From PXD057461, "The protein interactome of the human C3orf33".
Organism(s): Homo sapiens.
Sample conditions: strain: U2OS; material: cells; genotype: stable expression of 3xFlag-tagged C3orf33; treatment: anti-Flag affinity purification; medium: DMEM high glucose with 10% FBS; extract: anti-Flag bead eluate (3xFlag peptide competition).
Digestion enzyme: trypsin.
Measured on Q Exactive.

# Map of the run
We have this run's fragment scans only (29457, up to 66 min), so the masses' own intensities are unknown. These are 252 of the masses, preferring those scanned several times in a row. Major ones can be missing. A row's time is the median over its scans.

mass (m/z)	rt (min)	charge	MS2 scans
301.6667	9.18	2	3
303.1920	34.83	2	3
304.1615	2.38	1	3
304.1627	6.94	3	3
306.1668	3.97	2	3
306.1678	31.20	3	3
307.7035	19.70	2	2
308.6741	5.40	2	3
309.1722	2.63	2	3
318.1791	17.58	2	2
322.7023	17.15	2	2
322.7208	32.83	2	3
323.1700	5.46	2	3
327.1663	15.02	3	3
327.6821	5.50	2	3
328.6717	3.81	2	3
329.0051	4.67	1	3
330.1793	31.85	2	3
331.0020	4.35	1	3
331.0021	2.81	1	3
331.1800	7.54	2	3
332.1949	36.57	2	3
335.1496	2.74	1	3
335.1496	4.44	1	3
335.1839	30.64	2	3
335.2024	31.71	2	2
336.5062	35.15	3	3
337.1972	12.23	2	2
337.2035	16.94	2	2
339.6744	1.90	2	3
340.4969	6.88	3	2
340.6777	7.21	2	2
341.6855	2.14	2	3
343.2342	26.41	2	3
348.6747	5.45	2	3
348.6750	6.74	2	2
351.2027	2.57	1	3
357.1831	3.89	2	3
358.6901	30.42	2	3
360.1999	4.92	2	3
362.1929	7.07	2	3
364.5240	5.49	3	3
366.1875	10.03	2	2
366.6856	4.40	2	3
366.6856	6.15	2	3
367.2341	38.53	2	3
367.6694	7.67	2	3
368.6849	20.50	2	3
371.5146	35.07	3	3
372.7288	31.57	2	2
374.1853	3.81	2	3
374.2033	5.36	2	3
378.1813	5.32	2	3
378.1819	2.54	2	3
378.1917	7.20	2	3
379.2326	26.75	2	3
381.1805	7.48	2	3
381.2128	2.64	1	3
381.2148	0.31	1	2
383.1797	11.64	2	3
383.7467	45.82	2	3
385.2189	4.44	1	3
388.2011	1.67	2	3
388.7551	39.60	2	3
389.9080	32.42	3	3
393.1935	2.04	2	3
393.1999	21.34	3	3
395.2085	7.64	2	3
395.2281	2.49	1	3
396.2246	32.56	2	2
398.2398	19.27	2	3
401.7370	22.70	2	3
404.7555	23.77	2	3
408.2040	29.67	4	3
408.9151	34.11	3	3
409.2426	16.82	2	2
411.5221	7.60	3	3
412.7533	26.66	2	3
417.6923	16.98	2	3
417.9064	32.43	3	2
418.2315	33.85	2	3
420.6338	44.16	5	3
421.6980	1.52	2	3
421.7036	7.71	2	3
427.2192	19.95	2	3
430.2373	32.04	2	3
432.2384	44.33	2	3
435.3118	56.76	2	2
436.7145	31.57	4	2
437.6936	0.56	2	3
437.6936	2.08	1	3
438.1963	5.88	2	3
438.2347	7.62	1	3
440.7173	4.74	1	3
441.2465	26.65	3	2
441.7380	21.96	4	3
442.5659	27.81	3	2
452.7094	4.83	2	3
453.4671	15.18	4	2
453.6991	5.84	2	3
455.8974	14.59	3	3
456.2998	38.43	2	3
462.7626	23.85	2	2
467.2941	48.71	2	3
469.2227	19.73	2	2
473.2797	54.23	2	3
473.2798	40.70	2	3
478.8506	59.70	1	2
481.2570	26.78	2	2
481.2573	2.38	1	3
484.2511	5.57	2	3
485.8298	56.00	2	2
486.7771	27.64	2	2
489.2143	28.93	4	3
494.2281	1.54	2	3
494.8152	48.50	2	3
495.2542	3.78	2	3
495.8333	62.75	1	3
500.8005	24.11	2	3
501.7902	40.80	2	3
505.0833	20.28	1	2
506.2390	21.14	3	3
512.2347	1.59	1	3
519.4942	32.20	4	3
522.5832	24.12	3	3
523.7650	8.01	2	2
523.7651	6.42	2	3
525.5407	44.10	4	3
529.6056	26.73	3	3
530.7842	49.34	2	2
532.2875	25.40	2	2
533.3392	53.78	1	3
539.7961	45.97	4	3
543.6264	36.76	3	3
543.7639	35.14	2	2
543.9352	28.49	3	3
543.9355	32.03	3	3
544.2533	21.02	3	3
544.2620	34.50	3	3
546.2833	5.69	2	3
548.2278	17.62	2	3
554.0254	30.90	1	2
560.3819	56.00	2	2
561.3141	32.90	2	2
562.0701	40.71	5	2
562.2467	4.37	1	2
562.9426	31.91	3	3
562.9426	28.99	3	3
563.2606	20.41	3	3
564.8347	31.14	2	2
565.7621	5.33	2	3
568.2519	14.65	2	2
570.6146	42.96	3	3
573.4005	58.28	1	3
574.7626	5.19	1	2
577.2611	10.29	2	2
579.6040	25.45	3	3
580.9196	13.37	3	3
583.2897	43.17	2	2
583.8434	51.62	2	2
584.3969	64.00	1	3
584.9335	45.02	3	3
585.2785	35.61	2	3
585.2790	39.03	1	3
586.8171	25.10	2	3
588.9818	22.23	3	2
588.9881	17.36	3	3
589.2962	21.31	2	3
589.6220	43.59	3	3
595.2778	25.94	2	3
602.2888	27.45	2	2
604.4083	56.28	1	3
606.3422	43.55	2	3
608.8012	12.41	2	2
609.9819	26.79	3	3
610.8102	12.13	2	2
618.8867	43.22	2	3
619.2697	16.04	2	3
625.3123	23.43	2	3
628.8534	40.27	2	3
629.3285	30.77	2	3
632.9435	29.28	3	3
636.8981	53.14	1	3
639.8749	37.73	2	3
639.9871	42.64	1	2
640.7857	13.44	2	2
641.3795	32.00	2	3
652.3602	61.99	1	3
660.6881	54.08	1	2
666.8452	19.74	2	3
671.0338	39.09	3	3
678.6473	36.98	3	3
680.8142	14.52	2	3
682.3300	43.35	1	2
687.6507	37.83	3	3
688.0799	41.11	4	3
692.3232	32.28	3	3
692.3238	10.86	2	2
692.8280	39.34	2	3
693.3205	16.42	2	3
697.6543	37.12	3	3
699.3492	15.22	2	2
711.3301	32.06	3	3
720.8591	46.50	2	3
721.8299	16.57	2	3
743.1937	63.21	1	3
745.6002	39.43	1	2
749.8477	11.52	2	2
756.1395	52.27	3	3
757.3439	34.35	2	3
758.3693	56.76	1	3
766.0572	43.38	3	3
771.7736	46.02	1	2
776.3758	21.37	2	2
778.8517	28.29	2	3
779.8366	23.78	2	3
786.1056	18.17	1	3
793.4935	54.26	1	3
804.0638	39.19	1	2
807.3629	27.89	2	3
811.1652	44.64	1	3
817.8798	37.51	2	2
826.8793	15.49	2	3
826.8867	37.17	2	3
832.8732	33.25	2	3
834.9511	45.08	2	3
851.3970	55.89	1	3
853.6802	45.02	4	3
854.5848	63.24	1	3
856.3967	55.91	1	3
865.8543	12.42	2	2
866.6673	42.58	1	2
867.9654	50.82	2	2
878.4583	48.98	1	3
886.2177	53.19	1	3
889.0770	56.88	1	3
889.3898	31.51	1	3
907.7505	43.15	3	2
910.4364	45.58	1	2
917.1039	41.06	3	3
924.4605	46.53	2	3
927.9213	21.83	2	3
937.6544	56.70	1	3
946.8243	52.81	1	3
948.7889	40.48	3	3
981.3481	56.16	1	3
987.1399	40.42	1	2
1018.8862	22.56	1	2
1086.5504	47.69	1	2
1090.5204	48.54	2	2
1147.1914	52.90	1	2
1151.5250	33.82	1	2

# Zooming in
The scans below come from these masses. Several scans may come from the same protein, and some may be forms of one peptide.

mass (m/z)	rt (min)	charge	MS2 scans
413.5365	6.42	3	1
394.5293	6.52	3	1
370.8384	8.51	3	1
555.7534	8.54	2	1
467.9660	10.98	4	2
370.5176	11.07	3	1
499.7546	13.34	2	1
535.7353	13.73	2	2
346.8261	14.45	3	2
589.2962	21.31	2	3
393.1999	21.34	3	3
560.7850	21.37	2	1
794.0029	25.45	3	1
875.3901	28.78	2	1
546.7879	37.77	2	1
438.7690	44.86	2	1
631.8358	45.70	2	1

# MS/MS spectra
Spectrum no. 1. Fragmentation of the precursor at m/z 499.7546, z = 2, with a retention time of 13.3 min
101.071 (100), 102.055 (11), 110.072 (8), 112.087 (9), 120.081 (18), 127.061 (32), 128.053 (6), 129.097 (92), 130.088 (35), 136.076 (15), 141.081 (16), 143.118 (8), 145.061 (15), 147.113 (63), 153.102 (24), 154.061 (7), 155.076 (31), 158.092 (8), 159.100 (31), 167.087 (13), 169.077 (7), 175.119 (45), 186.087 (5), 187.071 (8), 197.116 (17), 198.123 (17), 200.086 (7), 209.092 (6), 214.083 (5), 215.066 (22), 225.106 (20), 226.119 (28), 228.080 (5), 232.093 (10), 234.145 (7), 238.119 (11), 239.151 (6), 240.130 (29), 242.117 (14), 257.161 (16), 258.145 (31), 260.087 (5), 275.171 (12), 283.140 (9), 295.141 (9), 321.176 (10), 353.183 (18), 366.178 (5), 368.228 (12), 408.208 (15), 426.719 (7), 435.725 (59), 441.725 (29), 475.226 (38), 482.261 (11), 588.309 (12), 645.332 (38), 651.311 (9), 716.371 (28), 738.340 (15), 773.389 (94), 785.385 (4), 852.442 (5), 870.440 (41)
What it could be:
#1 [+57.0215]-APGAGLGQDR (confidence 0.80)
Protein: Emerin (EMD, P50402), if the peptide is right
Ion assignments: 175.119 = y1+, 475.226 = y4+, 588.309 = y5+, 645.332 = y6+, 716.371 = y7+, 773.389 = y8+, 870.440 = y9+, 435.725 = y9++, 226.119 = b2+, 283.140 = b3+, 158.092 = y1-NH3+, 426.719 = y9-H2O++, 101.071 = a1+, 198.123 = a2+, 186.087 = int(GAG), 112.087 = imm R-NH3

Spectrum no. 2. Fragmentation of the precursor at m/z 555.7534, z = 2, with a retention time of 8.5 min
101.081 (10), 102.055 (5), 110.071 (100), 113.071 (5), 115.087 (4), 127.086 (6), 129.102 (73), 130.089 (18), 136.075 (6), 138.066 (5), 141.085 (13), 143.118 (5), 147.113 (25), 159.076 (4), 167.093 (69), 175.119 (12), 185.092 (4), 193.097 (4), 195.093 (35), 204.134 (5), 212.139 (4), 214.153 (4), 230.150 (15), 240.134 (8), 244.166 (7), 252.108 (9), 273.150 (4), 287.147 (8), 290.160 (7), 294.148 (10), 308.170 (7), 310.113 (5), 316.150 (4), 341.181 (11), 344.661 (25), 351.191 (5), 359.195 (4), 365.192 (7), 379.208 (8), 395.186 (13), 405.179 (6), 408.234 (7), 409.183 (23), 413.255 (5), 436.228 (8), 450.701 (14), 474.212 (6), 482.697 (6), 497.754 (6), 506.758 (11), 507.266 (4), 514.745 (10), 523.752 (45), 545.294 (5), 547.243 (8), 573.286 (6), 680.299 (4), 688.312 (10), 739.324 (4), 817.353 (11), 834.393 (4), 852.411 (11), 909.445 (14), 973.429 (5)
What it could be:
#1 HGLAH[+57.0215]DEM[+15.9949]K (confidence 0.55)
#2 H[+57.0215]GLAHDEM[+15.9949]K (confidence 0.05)
Positional isomers that this scan does not fully resolve.
Protein: Thyroid hormone receptor-associated protein 3 (THRAP3, Q9Y2W1), if the peptide is right
Ion assignments, assuming the first: 147.113 = y1+, 294.148 = y2+, 973.429 = y8+, 308.170 = b3+, 379.208 = b4+, 573.286 = b5+, 287.147 = b5++, 688.312 = b6+, 344.661 = b6++, 817.353 = b7+, 409.183 = b7++, 482.697 = b8++, 129.102 = y1-H2O+, 230.150 = y2-CH4SO+, 405.179 = y3-H2O+, 852.411 = y7-CH4SO+, 290.160 = b3-H2O+, 167.093 = a2+, 545.294 = a5+, 523.752 = prec-CH4SO++, 547.243 = prec-NH3++, 310.113 = int(H[+57.0215]D), 436.228 = int(GLAH[+57.0215]), 102.055 = imm E, 110.071 = imm H

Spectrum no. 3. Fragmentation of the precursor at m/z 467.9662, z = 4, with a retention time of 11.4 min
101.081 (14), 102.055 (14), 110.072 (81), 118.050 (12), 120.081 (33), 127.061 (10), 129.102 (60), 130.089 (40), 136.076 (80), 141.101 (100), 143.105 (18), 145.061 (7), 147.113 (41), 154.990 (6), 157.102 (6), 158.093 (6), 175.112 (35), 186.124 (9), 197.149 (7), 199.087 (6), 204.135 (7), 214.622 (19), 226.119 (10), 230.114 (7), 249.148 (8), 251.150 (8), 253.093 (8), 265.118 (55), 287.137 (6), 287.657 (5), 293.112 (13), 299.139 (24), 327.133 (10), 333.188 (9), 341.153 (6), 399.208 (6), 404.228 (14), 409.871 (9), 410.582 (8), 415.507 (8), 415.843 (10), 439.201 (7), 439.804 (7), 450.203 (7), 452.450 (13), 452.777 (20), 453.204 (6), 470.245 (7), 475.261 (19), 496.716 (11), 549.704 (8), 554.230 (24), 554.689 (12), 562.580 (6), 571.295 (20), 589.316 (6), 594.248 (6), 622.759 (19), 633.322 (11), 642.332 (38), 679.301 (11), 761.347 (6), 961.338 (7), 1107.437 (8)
What it could be:
#1 [+57.0215]-KYYLHDDREGEGSDK (confidence 0.60)
#2 K[+57.0215]YYLHDDREGEGSDK (confidence 0.25)
Positional isomers that this scan does not fully resolve.
Protein: Thyroid hormone receptor-associated protein 3 (THRAP3, Q9Y2W1)
Ion assignments, assuming the first: 147.113 = y1+, 439.201 = y8++, 496.716 = y9++, 554.230 = y10++, 622.759 = y11++, 415.507 = y11+++, 679.301 = y12++, 453.204 = y12+++, 186.124 = b1+, 129.102 = y1-H2O+, 102.055 = imm E, 110.072 = imm H, 136.076 = imm Y, 415.843 = y11+++ isotope

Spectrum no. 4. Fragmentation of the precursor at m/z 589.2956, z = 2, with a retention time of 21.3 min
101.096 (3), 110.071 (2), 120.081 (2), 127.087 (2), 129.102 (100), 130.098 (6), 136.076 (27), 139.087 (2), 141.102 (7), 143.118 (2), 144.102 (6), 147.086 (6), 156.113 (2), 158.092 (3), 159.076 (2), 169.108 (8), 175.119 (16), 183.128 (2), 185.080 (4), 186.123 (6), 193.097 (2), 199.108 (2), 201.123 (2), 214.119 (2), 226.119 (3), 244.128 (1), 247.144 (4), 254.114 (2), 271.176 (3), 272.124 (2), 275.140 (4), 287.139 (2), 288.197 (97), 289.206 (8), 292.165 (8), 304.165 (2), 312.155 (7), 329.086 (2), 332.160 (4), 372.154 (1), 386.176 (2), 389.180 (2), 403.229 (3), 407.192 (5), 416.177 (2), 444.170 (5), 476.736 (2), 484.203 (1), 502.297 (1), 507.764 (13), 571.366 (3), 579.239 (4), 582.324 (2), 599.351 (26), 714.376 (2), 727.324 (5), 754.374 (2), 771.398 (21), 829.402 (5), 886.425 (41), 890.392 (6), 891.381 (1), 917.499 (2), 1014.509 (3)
What it could be:
#1 YKDD[+57.0215]PVDLR (confidence 0.75)
Protein: Thyroid hormone receptor-associated protein 3 (THRAP3, Q9Y2W1), if the peptide is right
Ion assignments: 175.119 = y1+, 403.229 = y3+, 502.297 = y4+, 599.351 = y5+, 771.398 = y6+, 886.425 = y7+, 507.764 = y8++, 292.165 = b2+, 407.192 = b3+, 579.239 = b4+, 890.392 = b7+, 158.092 = y1-NH3+, 271.176 = y2-NH3+, 582.324 = y5-NH3+, 754.374 = y6-NH3+, 275.140 = b2-NH3+, 389.180 = b3-H2O+, 244.128 = int(KD), 312.155 = int(PVD), 416.177 = int(KDD[+57.0215]), 484.203 = int(DD[+57.0215]PV), 136.076 = imm Y

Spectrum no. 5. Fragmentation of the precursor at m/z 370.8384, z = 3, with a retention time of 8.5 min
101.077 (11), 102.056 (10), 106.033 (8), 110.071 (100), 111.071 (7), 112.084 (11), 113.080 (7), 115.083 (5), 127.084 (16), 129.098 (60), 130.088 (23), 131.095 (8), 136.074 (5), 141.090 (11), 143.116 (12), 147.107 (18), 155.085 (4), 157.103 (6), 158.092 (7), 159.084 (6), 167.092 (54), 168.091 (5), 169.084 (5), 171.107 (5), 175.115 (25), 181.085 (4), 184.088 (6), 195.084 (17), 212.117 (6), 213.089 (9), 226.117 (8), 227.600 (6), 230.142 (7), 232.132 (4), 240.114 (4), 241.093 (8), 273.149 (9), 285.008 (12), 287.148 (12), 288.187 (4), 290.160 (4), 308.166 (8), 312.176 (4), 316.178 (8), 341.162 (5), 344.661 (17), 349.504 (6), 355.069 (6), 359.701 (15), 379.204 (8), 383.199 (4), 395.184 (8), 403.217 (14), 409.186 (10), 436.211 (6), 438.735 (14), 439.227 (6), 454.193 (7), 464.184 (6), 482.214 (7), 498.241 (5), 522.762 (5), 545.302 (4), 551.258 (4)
What it could be:
#1 HGLAH[+57.0215]DEM[+15.9949]K (confidence 0.35)
Protein: Thyroid hormone receptor-associated protein 3 (THRAP3, Q9Y2W1), if the peptide is right
Ion assignments: 195.084 = b2+, 308.166 = b3+, 379.204 = b4+, 287.148 = b5++, 344.661 = b6++, 409.186 = b7++, 130.088 = y1-NH3+, 290.160 = b3-H2O+, 167.092 = a2+, 349.504 = prec-CH4SO+++, 110.071 = imm H

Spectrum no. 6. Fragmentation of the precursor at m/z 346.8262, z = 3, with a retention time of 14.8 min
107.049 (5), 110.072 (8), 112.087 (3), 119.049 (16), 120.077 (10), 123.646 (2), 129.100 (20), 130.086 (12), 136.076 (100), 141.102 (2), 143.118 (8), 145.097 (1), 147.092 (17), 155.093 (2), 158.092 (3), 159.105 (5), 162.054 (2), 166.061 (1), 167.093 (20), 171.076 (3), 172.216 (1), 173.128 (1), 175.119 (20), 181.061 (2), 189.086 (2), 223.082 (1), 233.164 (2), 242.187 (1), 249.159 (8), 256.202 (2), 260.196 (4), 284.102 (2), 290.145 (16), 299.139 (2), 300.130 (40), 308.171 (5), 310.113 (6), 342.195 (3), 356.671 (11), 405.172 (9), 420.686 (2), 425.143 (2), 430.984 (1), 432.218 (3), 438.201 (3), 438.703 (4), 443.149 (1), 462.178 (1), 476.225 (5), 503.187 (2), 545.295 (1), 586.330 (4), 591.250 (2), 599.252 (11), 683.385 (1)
What it could be:
#1 YYLH[+57.0215]DDR (confidence 0.75)
Protein: Thyroid hormone receptor-associated protein 3 (THRAP3, Q9Y2W1), if the peptide is right
Ion assignments: 175.119 = y1+, 290.145 = y2+, 405.172 = y3+, 599.252 = y4+, 300.130 = y4++, 356.671 = y5++, 438.201 = y6++, 158.092 = y1-NH3+, 299.139 = a2+, 308.171 = int(LH[+57.0215]), 310.113 = int(H[+57.0215]D), 425.143 = int(H[+57.0215]DD), 110.072 = imm H, 112.087 = imm R-NH3, 136.076 = imm Y

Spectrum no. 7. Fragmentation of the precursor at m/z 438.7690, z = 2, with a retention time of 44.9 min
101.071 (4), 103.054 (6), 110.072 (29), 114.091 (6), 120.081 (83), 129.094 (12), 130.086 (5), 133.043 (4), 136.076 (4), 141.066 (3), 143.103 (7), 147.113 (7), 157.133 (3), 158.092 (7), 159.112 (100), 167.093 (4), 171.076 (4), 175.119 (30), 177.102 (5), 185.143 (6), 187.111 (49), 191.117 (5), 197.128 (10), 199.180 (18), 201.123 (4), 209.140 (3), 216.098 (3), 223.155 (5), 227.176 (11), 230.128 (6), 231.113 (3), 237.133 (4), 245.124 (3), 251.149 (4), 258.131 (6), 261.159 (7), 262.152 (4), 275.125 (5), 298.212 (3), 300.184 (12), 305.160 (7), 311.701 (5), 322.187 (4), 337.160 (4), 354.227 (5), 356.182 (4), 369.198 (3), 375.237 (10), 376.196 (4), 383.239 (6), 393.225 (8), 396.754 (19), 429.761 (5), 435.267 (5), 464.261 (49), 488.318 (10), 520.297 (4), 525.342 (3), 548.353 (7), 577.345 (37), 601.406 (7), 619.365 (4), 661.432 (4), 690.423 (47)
What it could be:
#1 SVLLAAFR (confidence 0.99)
Protein: A-kinase anchor protein 9 (AKAP9, Q99996)
Ion assignments: 175.119 = y1+, 322.187 = y2+, 393.225 = y3+, 464.261 = y4+, 577.345 = y5+, 690.423 = y6+, 158.092 = y1-NH3+, 305.160 = y2-NH3+, 376.196 = y3-NH3+, 159.112 = a2+, 429.761 = prec-H2O++, 199.180 = int(LL-CO), 227.176 = int(LL), 298.212 = int(LLA), 120.081 = imm F

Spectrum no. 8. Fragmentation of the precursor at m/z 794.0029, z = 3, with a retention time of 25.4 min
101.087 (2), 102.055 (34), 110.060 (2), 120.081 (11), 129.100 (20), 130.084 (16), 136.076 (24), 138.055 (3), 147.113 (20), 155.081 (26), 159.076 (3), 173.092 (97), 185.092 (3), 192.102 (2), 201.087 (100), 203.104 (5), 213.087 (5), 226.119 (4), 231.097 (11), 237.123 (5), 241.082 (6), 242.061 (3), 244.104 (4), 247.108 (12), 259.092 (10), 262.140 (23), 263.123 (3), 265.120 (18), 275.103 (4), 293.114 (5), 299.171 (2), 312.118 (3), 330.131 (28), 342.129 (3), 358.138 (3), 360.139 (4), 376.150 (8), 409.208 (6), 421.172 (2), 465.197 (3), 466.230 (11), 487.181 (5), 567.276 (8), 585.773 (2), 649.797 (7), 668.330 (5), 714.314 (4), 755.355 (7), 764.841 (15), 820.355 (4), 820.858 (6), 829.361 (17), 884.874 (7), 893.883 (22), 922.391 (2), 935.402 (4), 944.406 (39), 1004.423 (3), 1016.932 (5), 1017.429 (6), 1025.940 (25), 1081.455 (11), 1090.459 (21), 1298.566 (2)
What it could be:
#1 AEEYTEETEEREESTTGFDK (confidence 0.99)
Protein: Thyroid hormone receptor-associated protein 3 (THRAP3, Q9Y2W1)
Ion assignments: 147.113 = y1+, 262.140 = y2+, 409.208 = y3+, 466.230 = y4+, 567.276 = y5+, 668.330 = y6+, 755.355 = y7+, 649.797 = y11++, 714.314 = y12++, 764.841 = y13++, 829.361 = y14++, 893.883 = y15++, 944.406 = y16++, 1025.940 = y17++, 1090.459 = y18++, 201.087 = b2+, 330.131 = b3+, 130.084 = y1-NH3+, 820.355 = y14-H2O++, 884.874 = y15-H2O++, 935.402 = y16-H2O++, 1016.932 = y17-H2O++, 1017.429 = y17-NH3++, 1081.455 = y18-H2O++, 312.118 = b3-H2O+, 173.092 = a2+, 159.076 = int(TG), 185.092 = int(TT-H2O), 203.104 = int(TT), 213.087 = int(TE-H2O), 231.097 = int(TE), 237.123 = int(YT-CO), 241.082 = int(EE-H2O), 247.108 = int(YT-H2O), 259.092 = int(EE), 265.120 = int(YT), 275.103 = int(EY-H2O), 293.114 = int(EY), 342.129 = int(TEE-H2O), 360.139 = int(TEE), 421.172 = int(TGFD), 102.055 = imm E, 120.081 = imm F, 136.076 = imm Y, 820.858 = y14-H2O++ isotope

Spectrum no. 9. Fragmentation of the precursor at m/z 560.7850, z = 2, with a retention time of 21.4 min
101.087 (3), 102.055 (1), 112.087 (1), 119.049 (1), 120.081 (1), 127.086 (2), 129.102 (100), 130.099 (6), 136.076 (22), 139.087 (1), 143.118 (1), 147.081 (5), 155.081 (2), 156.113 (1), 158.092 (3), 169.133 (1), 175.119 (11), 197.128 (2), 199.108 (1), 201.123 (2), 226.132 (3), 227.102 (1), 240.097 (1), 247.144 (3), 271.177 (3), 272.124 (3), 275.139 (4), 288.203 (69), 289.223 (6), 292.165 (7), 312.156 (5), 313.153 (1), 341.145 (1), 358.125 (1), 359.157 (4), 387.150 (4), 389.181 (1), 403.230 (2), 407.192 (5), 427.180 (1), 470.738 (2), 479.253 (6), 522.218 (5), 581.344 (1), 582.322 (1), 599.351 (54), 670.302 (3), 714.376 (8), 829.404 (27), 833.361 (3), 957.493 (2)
What it could be:
#1 YKDDPVDLR (confidence 0.99)
Protein: Thyroid hormone receptor-associated protein 3 (THRAP3, Q9Y2W1)
Ion assignments: 175.119 = y1+, 288.203 = y2+, 403.230 = y3+, 599.351 = y5+, 714.376 = y6+, 829.404 = y7+, 957.493 = y8+, 479.253 = y8++, 292.165 = b2+, 407.192 = b3+, 522.218 = b4+, 833.361 = b7+, 158.092 = y1-NH3+, 271.177 = y2-NH3+, 581.344 = y5-H2O+, 582.322 = y5-NH3+, 470.738 = y8-NH3++, 275.139 = b2-NH3+, 389.181 = b3-H2O+, 169.133 = int(PV-CO), 197.128 = int(PV), 312.156 = int(DPV), 359.157 = int(KDD), 427.180 = int(DDPV), 112.087 = imm R-NH3, 136.076 = imm Y

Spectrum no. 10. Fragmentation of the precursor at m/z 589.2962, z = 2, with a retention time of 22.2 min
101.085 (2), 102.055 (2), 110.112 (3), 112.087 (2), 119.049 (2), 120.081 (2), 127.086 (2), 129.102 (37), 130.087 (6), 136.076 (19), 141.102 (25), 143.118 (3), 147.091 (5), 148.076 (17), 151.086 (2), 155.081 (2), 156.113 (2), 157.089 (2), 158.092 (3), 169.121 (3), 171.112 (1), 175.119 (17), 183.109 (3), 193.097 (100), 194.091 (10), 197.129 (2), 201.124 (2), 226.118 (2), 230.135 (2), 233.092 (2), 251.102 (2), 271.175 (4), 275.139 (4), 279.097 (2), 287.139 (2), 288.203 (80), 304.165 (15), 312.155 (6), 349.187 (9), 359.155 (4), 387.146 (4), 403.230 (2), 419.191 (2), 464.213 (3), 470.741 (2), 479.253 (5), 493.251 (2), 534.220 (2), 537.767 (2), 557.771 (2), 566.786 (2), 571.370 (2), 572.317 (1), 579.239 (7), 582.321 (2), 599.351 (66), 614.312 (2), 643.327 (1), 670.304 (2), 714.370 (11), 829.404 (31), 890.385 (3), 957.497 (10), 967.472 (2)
Relative to scan 9, the neutral mass is about 57.02 Da heavier. The peaks in common include scan 9's y1+, y2+, y3+, y5+, y6+, y7+, y8+ and y8++. Moved by the same mass: that scan's b2+ to 349.187, b3+ to 464.213, b4+ to 579.239, b7+ to 890.385.
What it could be:
#1 [+57.0215]-YKDDPVDLR (confidence 0.90)
Protein: Thyroid hormone receptor-associated protein 3 (THRAP3, Q9Y2W1)
Ion assignments: 175.119 = y1+, 288.203 = y2+, 403.230 = y3+, 599.351 = y5+, 714.370 = y6+, 829.404 = y7+, 957.497 = y8+, 479.253 = y8++, 349.187 = b2+, 464.213 = b3+, 579.239 = b4+, 890.385 = b7+, 158.092 = y1-NH3+, 271.175 = y2-NH3+, 582.321 = y5-NH3+, 470.741 = y8-NH3++, 193.097 = a1+, 197.129 = int(PV), 312.155 = int(DPV), 359.155 = int(KDD), 112.087 = imm R-NH3, 136.076 = imm Y

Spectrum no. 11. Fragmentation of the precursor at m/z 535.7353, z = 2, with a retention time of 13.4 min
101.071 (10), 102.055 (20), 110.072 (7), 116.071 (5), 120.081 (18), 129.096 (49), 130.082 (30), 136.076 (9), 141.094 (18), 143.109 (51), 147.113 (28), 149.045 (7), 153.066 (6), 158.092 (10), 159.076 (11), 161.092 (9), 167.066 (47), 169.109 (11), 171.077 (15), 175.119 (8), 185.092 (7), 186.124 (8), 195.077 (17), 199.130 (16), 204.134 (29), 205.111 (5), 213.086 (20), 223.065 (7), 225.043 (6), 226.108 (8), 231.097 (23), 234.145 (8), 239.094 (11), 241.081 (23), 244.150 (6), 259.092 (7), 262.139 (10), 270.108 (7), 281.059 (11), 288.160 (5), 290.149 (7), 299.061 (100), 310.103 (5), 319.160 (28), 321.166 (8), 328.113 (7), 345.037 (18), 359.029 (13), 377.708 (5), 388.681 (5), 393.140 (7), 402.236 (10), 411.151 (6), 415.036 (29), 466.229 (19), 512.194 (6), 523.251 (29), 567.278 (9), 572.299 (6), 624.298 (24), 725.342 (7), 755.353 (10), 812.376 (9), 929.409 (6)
What it could be:
#1 EESTTGFD[+57.0215]K (confidence 0.50)
#2 EESTTGFDK[+57.0215] (confidence 0.25)
Positional isomers that this scan does not fully resolve.
Protein: Thyroid hormone receptor-associated protein 3 (THRAP3, Q9Y2W1), if the peptide is right
Ion assignments, assuming the first: 147.113 = y1+, 319.160 = y2+, 466.229 = y3+, 523.251 = y4+, 624.298 = y5+, 725.342 = y6+, 812.376 = y7+, 259.092 = b2+, 241.081 = b2-H2O+, 328.113 = b3-H2O+, 102.055 = a1+, 231.097 = a2+, 120.081 = imm F

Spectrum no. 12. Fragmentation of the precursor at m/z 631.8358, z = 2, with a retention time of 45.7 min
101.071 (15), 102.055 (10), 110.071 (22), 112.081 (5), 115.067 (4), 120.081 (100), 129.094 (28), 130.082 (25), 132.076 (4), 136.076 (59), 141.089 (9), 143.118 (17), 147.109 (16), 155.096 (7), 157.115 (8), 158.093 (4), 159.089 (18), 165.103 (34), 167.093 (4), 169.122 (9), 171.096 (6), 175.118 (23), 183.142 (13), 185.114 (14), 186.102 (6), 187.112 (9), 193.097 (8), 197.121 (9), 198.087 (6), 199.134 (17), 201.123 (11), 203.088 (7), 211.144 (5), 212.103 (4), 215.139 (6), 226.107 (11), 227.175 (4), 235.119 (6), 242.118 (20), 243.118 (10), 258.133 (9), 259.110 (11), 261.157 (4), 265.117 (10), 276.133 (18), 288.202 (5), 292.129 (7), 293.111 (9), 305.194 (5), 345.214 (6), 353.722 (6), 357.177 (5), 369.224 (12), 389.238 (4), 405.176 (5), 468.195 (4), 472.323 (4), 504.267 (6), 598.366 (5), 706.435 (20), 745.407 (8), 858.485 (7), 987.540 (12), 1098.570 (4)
What it could be:
#1 FQELLQDLEK (confidence 0.75)
Protein: Large ribosomal subunit protein mL64 (GADD45GIP1, Q8TAE8), if the peptide is right
Ion assignments: 389.238 = y3+, 504.267 = y4+, 745.407 = y6+, 858.485 = y7+, 987.540 = y8+, 276.133 = b2+, 405.176 = b3+, 1098.570 = y9-NH3+, 259.110 = b2-NH3+, 357.177 = int(LQD), 101.071 = imm Q, 102.055 = imm E, 120.081 = imm F

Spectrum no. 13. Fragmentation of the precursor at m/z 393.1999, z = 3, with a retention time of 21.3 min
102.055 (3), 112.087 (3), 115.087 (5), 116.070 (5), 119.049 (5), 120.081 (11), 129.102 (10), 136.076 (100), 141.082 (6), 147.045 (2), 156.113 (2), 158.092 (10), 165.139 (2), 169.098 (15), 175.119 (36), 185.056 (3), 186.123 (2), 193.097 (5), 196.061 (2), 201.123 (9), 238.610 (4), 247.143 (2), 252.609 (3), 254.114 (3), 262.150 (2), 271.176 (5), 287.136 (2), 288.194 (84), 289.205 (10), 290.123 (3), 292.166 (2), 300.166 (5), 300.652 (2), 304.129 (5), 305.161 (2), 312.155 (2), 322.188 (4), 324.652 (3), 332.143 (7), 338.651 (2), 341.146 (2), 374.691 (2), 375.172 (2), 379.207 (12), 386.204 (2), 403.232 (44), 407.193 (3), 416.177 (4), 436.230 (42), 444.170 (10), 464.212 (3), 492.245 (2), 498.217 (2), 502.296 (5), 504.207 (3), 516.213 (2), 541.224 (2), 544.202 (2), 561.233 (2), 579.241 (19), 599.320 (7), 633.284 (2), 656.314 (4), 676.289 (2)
What it could be:
#1 [+57.0215]-YKDDPVDLR (confidence 0.30)
#2 YKD[+57.0215]DPVDLR (confidence 0.20)
#3 YKDD[+57.0215]PVDLR (confidence 0.20)
Positional isomers that this scan does not fully resolve.
Protein: Thyroid hormone receptor-associated protein 3 (THRAP3, Q9Y2W1), if the peptide is right
Ion assignments, assuming the first: 175.119 = y1+, 403.232 = y3+, 502.296 = y4+, 464.212 = b3+, 579.241 = b4+, 290.123 = b4++, 676.289 = b5+, 338.651 = b5++, 158.092 = y1-NH3+, 271.176 = y2-NH3+, 386.204 = y3-NH3+, 561.233 = b4-H2O+, 193.097 = a1+, 312.155 = int(DPV), 112.087 = imm R-NH3, 136.076 = imm Y

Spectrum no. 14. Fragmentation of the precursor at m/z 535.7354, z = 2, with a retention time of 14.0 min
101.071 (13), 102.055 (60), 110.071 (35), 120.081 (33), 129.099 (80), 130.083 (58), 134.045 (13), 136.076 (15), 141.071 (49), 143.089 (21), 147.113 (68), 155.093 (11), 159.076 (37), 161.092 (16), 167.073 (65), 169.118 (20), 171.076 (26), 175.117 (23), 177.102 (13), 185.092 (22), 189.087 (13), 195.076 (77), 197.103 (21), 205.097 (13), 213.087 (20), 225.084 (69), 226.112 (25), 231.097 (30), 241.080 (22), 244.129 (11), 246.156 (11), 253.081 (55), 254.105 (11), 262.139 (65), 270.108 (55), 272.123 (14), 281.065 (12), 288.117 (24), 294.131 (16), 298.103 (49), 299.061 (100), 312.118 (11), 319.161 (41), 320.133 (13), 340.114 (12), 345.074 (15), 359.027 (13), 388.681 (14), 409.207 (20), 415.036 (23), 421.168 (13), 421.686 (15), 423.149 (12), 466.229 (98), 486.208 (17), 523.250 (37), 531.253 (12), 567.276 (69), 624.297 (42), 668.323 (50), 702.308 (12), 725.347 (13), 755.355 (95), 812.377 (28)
What it could be:
#1 [+57.0215]-EESTTGFDK (confidence 0.30)
#2 EE[+57.0215]STTGFDK (confidence 0.30)
#3 E[+57.0215]ESTTGFDK (confidence 0.15)
Positional isomers that this scan does not fully resolve.
Protein: Thyroid hormone receptor-associated protein 3 (THRAP3, Q9Y2W1), if the peptide is right
Ion assignments, assuming the first: 147.113 = y1+, 262.139 = y2+, 409.207 = y3+, 466.229 = y4+, 567.276 = y5+, 668.323 = y6+, 755.355 = y7+, 244.129 = y2-H2O+, 298.103 = b2-H2O+, 159.076 = a1+, 288.117 = a2+, 421.168 = int(TGFD), 102.055 = imm E, 120.081 = imm F

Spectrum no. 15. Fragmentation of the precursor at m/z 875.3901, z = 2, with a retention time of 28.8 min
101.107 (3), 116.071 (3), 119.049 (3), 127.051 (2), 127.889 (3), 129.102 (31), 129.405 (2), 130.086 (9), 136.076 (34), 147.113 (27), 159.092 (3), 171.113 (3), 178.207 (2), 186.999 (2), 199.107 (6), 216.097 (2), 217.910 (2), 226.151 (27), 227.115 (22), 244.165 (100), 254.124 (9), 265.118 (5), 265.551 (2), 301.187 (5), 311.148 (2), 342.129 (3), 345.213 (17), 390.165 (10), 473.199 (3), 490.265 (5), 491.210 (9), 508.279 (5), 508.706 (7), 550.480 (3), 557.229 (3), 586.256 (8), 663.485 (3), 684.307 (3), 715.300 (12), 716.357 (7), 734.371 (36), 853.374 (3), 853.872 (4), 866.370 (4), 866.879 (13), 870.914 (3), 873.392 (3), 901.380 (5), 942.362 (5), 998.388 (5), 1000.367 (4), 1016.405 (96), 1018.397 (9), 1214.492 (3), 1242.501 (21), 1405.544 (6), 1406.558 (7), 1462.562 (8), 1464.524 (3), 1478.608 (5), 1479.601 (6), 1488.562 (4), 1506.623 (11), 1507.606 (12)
What it could be:
#1 NRE[+57.0215]EEWDPEYTPK (confidence 0.30)
#2 NREE[+57.0215]EWDPEYTPK (confidence 0.25)
#3 [+57.0215]-NREEEWDPEYTPK (confidence 0.20)
Positional isomers that this scan does not fully resolve.
Protein: Thyroid hormone receptor-associated protein 3 (THRAP3, Q9Y2W1), if the peptide is right
Ion assignments, assuming the first: 147.113 = y1+, 244.165 = y2+, 345.213 = y3+, 508.279 = y4+, 734.371 = y6+, 586.256 = b4+, 715.300 = b5+, 901.380 = b6+, 1016.405 = b7+, 508.706 = b7++, 557.229 = b8++, 1242.501 = b9+, 1506.623 = b11+, 129.102 = y1-H2O+, 130.086 = y1-NH3+, 490.265 = y4-H2O+, 716.357 = y6-H2O+, 254.124 = b2-NH3+, 998.388 = b7-H2O+, 1478.608 = a11+, 866.879 = prec-NH3++, 171.113 = int(TP-CO), 199.107 = int(TP), 265.118 = int(YT), 342.129 = int(DPE), 390.165 = int(PEY), 491.210 = int(PEYT), 101.107 = imm K, 136.076 = imm Y, 159.092 = imm W, 1479.601 = a11+ isotope

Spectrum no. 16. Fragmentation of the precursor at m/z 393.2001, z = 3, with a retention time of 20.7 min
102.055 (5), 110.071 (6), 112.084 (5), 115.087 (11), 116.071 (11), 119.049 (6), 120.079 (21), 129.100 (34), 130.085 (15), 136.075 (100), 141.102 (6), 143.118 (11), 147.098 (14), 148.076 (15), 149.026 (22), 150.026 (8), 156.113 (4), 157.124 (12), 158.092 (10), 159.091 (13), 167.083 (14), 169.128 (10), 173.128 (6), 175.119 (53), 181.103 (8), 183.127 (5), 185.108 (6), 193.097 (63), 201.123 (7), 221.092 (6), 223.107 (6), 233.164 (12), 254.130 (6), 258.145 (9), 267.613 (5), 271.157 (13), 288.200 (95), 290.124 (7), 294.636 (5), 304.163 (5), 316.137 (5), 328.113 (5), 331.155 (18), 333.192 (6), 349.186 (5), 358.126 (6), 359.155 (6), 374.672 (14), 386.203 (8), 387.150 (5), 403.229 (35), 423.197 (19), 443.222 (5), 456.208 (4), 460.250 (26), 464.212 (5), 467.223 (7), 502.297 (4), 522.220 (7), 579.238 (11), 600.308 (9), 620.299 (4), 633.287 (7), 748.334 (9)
Same neutral mass as scan 10, in a different charge state. Recurring here: that scan's b2+, b3+, b4+, y1+, y2+ and y3+.
What it could be:
#1 [+57.0215]-YKDDPVDLR (confidence 0.75)
#2 YK[+57.0215]DDPVDLR (confidence 0.10)
Positional isomers that this scan does not fully resolve.
Protein: Thyroid hormone receptor-associated protein 3 (THRAP3, Q9Y2W1)
Ion assignments, assuming the first: 175.119 = y1+, 288.200 = y2+, 403.229 = y3+, 502.297 = y4+, 221.092 = b1+, 349.186 = b2+, 464.212 = b3+, 579.238 = b4+, 290.124 = b4++, 158.092 = y1-NH3+, 386.203 = y3-NH3+, 193.097 = a1+, 328.113 = int(DDP), 359.155 = int(KDD), 456.208 = int(KDDP), 136.075 = imm Y

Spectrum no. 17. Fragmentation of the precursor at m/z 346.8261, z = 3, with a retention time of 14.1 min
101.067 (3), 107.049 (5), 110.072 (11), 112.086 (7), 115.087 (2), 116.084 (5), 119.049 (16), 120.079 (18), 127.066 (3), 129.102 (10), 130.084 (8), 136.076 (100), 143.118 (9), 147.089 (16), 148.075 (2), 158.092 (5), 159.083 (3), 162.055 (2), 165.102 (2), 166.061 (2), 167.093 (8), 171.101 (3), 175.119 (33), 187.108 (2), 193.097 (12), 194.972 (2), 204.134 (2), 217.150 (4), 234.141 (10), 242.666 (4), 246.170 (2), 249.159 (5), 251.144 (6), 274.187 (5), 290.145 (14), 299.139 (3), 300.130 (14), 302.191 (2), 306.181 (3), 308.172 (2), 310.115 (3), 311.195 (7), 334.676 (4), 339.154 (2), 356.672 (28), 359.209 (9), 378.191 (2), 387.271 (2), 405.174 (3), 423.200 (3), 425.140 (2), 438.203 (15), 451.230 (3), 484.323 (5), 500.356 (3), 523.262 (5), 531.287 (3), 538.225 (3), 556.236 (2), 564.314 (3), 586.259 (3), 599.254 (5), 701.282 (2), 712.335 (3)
What it could be:
#1 YYLH[+57.0215]DDR (confidence 0.75)
Protein: Thyroid hormone receptor-associated protein 3 (THRAP3, Q9Y2W1), if the peptide is right
Ion assignments: 175.119 = y1+, 290.145 = y2+, 405.174 = y3+, 599.254 = y4+, 300.130 = y4++, 712.335 = y5+, 356.672 = y5++, 438.203 = y6++, 158.092 = y1-NH3+, 299.139 = a2+, 308.172 = int(LH[+57.0215]), 310.115 = int(H[+57.0215]D), 423.200 = int(LH[+57.0215]D), 425.140 = int(H[+57.0215]DD), 538.225 = int(LH[+57.0215]DD), 586.259 = int(YLH[+57.0215]D), 110.072 = imm H, 112.086 = imm R-NH3, 136.076 = imm Y

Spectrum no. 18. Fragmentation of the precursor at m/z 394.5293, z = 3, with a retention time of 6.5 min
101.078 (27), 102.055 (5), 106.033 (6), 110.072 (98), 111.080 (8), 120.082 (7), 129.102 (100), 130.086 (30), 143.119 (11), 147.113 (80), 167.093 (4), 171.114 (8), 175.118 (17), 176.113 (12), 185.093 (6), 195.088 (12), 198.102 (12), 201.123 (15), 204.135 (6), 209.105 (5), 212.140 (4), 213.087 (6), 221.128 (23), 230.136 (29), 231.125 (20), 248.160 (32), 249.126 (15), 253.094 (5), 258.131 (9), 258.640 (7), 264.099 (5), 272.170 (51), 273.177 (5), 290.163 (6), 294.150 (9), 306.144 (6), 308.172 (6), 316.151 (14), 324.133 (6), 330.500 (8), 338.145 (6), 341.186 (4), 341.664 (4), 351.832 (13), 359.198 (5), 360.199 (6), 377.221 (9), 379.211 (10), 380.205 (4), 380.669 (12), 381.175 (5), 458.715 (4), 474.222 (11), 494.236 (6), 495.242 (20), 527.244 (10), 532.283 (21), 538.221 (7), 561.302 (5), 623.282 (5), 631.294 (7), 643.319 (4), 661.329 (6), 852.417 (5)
What it could be:
#1 KHGLAHDEM[+15.9949]K (confidence 0.99)
Protein: Thyroid hormone receptor-associated protein 3 (THRAP3, Q9Y2W1)
Ion assignments: 147.113 = y1+, 294.150 = y2+, 538.221 = y4+, 338.145 = y5++, 458.715 = y8++, 306.144 = y8+++, 527.244 = y9++, 351.832 = y9+++, 380.205 = b7++, 129.102 = y1-H2O+, 130.086 = y1-NH3+, 474.222 = y4-CH4SO+, 308.172 = int(HGL), 324.133 = int(AHD), 379.211 = int(HGLA), 102.055 = imm E, 110.072 = imm H

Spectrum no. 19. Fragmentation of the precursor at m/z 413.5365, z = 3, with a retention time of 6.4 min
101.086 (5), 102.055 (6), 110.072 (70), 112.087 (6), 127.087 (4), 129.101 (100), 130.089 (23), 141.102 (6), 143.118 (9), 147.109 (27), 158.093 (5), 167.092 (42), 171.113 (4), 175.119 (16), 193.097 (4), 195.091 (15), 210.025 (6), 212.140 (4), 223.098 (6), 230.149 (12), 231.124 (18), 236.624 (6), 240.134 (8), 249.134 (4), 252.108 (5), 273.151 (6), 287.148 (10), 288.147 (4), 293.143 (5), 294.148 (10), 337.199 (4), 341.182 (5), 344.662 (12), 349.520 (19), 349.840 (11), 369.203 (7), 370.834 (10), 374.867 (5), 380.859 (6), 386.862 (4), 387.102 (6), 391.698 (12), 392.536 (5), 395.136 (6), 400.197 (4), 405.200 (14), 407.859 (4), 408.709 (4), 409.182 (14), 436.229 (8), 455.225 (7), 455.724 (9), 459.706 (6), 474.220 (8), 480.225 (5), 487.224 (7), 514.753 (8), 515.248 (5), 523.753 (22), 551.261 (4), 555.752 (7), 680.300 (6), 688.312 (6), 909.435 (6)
What it could be: unidentified

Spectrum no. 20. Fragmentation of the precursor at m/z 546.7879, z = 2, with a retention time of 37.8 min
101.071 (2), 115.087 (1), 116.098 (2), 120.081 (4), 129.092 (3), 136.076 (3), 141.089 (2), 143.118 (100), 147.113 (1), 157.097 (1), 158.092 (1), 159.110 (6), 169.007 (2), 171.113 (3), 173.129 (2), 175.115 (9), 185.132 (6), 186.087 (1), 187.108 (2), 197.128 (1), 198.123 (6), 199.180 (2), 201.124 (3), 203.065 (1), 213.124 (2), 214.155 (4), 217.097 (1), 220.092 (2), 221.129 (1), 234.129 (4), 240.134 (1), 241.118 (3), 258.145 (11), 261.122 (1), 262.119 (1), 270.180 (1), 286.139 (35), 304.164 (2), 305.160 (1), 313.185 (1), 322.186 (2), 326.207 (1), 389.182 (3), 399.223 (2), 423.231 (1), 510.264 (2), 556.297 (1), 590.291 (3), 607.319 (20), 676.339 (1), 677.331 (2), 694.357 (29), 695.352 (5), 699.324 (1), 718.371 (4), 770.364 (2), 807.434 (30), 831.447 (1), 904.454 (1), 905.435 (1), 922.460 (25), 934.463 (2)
What it could be:
#1 [+57.0215]-IDISPSTFR (confidence 0.85)
Protein: Thyroid hormone receptor-associated protein 3 (THRAP3, Q9Y2W1)
Ion assignments: 322.186 = y2+, 423.231 = y3+, 510.264 = y4+, 607.319 = y5+, 304.164 = y5++, 694.357 = y6+, 807.434 = y7+, 922.460 = y8+, 171.113 = b1+, 286.139 = b2+, 399.223 = b3+, 158.092 = y1-NH3+, 305.160 = y2-NH3+, 590.291 = y5-NH3+, 676.339 = y6-H2O+, 904.454 = y8-H2O+, 905.435 = y8-NH3+, 143.118 = a1+, 258.145 = a2+, 173.129 = int(IS-CO), 201.124 = int(IS), 120.081 = imm F

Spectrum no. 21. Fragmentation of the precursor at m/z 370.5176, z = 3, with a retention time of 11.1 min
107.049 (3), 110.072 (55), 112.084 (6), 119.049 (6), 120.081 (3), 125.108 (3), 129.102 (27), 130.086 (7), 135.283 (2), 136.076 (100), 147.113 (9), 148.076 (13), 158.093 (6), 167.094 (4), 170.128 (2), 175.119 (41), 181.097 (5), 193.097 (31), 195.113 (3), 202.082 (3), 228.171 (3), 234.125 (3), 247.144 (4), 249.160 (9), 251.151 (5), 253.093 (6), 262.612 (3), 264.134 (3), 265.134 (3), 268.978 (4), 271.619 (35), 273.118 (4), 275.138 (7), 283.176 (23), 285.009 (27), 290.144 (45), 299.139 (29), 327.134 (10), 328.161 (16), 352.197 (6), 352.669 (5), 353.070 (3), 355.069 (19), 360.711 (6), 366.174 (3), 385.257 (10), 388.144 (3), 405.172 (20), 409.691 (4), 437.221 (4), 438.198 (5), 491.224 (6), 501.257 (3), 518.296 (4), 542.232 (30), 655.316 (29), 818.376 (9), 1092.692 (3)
What it could be:
#1 KYYLHDDR (confidence 0.99)
Protein: Thyroid hormone receptor-associated protein 3 (THRAP3, Q9Y2W1)
Ion assignments: 175.119 = y1+, 290.144 = y2+, 405.172 = y3+, 542.232 = y4+, 271.619 = y4++, 655.316 = y5+, 328.161 = y5++, 818.376 = y6+, 409.691 = y6++, 491.224 = y7++, 158.093 = y1-NH3+, 273.118 = y2-NH3+, 388.144 = y3-NH3+, 262.612 = y4-H2O++, 275.138 = b2-NH3+, 437.221 = b3-H2O+, 438.198 = b3-NH3+, 251.151 = int(LH), 253.093 = int(HD), 299.139 = int(YY-CO), 327.134 = int(YY), 366.174 = int(LHD), 110.072 = imm H, 136.076 = imm Y

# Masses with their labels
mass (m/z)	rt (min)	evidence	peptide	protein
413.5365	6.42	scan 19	unknown	-
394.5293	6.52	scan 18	KHGLAHDEM[+15.9949]K	THRAP3
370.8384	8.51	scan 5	HGLAH[+57.0215]DEM[+15.9949]K (only a guess)	THRAP3, if the peptide is right
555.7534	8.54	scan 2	HGLAH[+57.0215]DEM[+15.9949]K (uncertain)	THRAP3, if the peptide is right
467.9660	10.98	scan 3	[+57.0215]-KYYLHDDREGEGSDK (site uncertain)	THRAP3
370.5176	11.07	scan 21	KYYLHDDR	THRAP3
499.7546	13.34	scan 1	[+57.0215]-APGAGLGQDR (uncertain)	EMD, if the peptide is right
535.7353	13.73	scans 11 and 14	EESTTGFD[+57.0215]K (uncertain)	THRAP3, if the peptide is right
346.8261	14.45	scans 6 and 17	YYLH[+57.0215]DDR (uncertain)	THRAP3, if the peptide is right
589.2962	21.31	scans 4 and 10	[+57.0215]-YKDDPVDLR	THRAP3
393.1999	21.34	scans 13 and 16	[+57.0215]-YKDDPVDLR (site uncertain)	THRAP3
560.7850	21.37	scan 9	YKDDPVDLR	THRAP3
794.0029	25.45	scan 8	AEEYTEETEEREESTTGFDK	THRAP3
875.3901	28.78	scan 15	NRE[+57.0215]EEWDPEYTPK (only a guess)	THRAP3, if the peptide is right
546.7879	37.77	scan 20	[+57.0215]-IDISPSTFR	THRAP3
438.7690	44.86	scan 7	SVLLAAFR	AKAP9
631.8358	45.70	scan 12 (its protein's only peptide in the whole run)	FQELLQDLEK (uncertain)	GADD45GIP1, if the peptide is right (rests on one peptide)

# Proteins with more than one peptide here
- Scans 3, 8, 9, 10, 16, 18, 20 and 21: 6 peptides of Thyroid hormone receptor-associated protein 3 (THRAP3, Q9Y2W1). These scans cover residues 679-697, 710-718, 792-811 and 879-893 of its 955 residues. Scans 2, 4, 5, 6, 11, 13, 14, 15 and 17 may belong here too.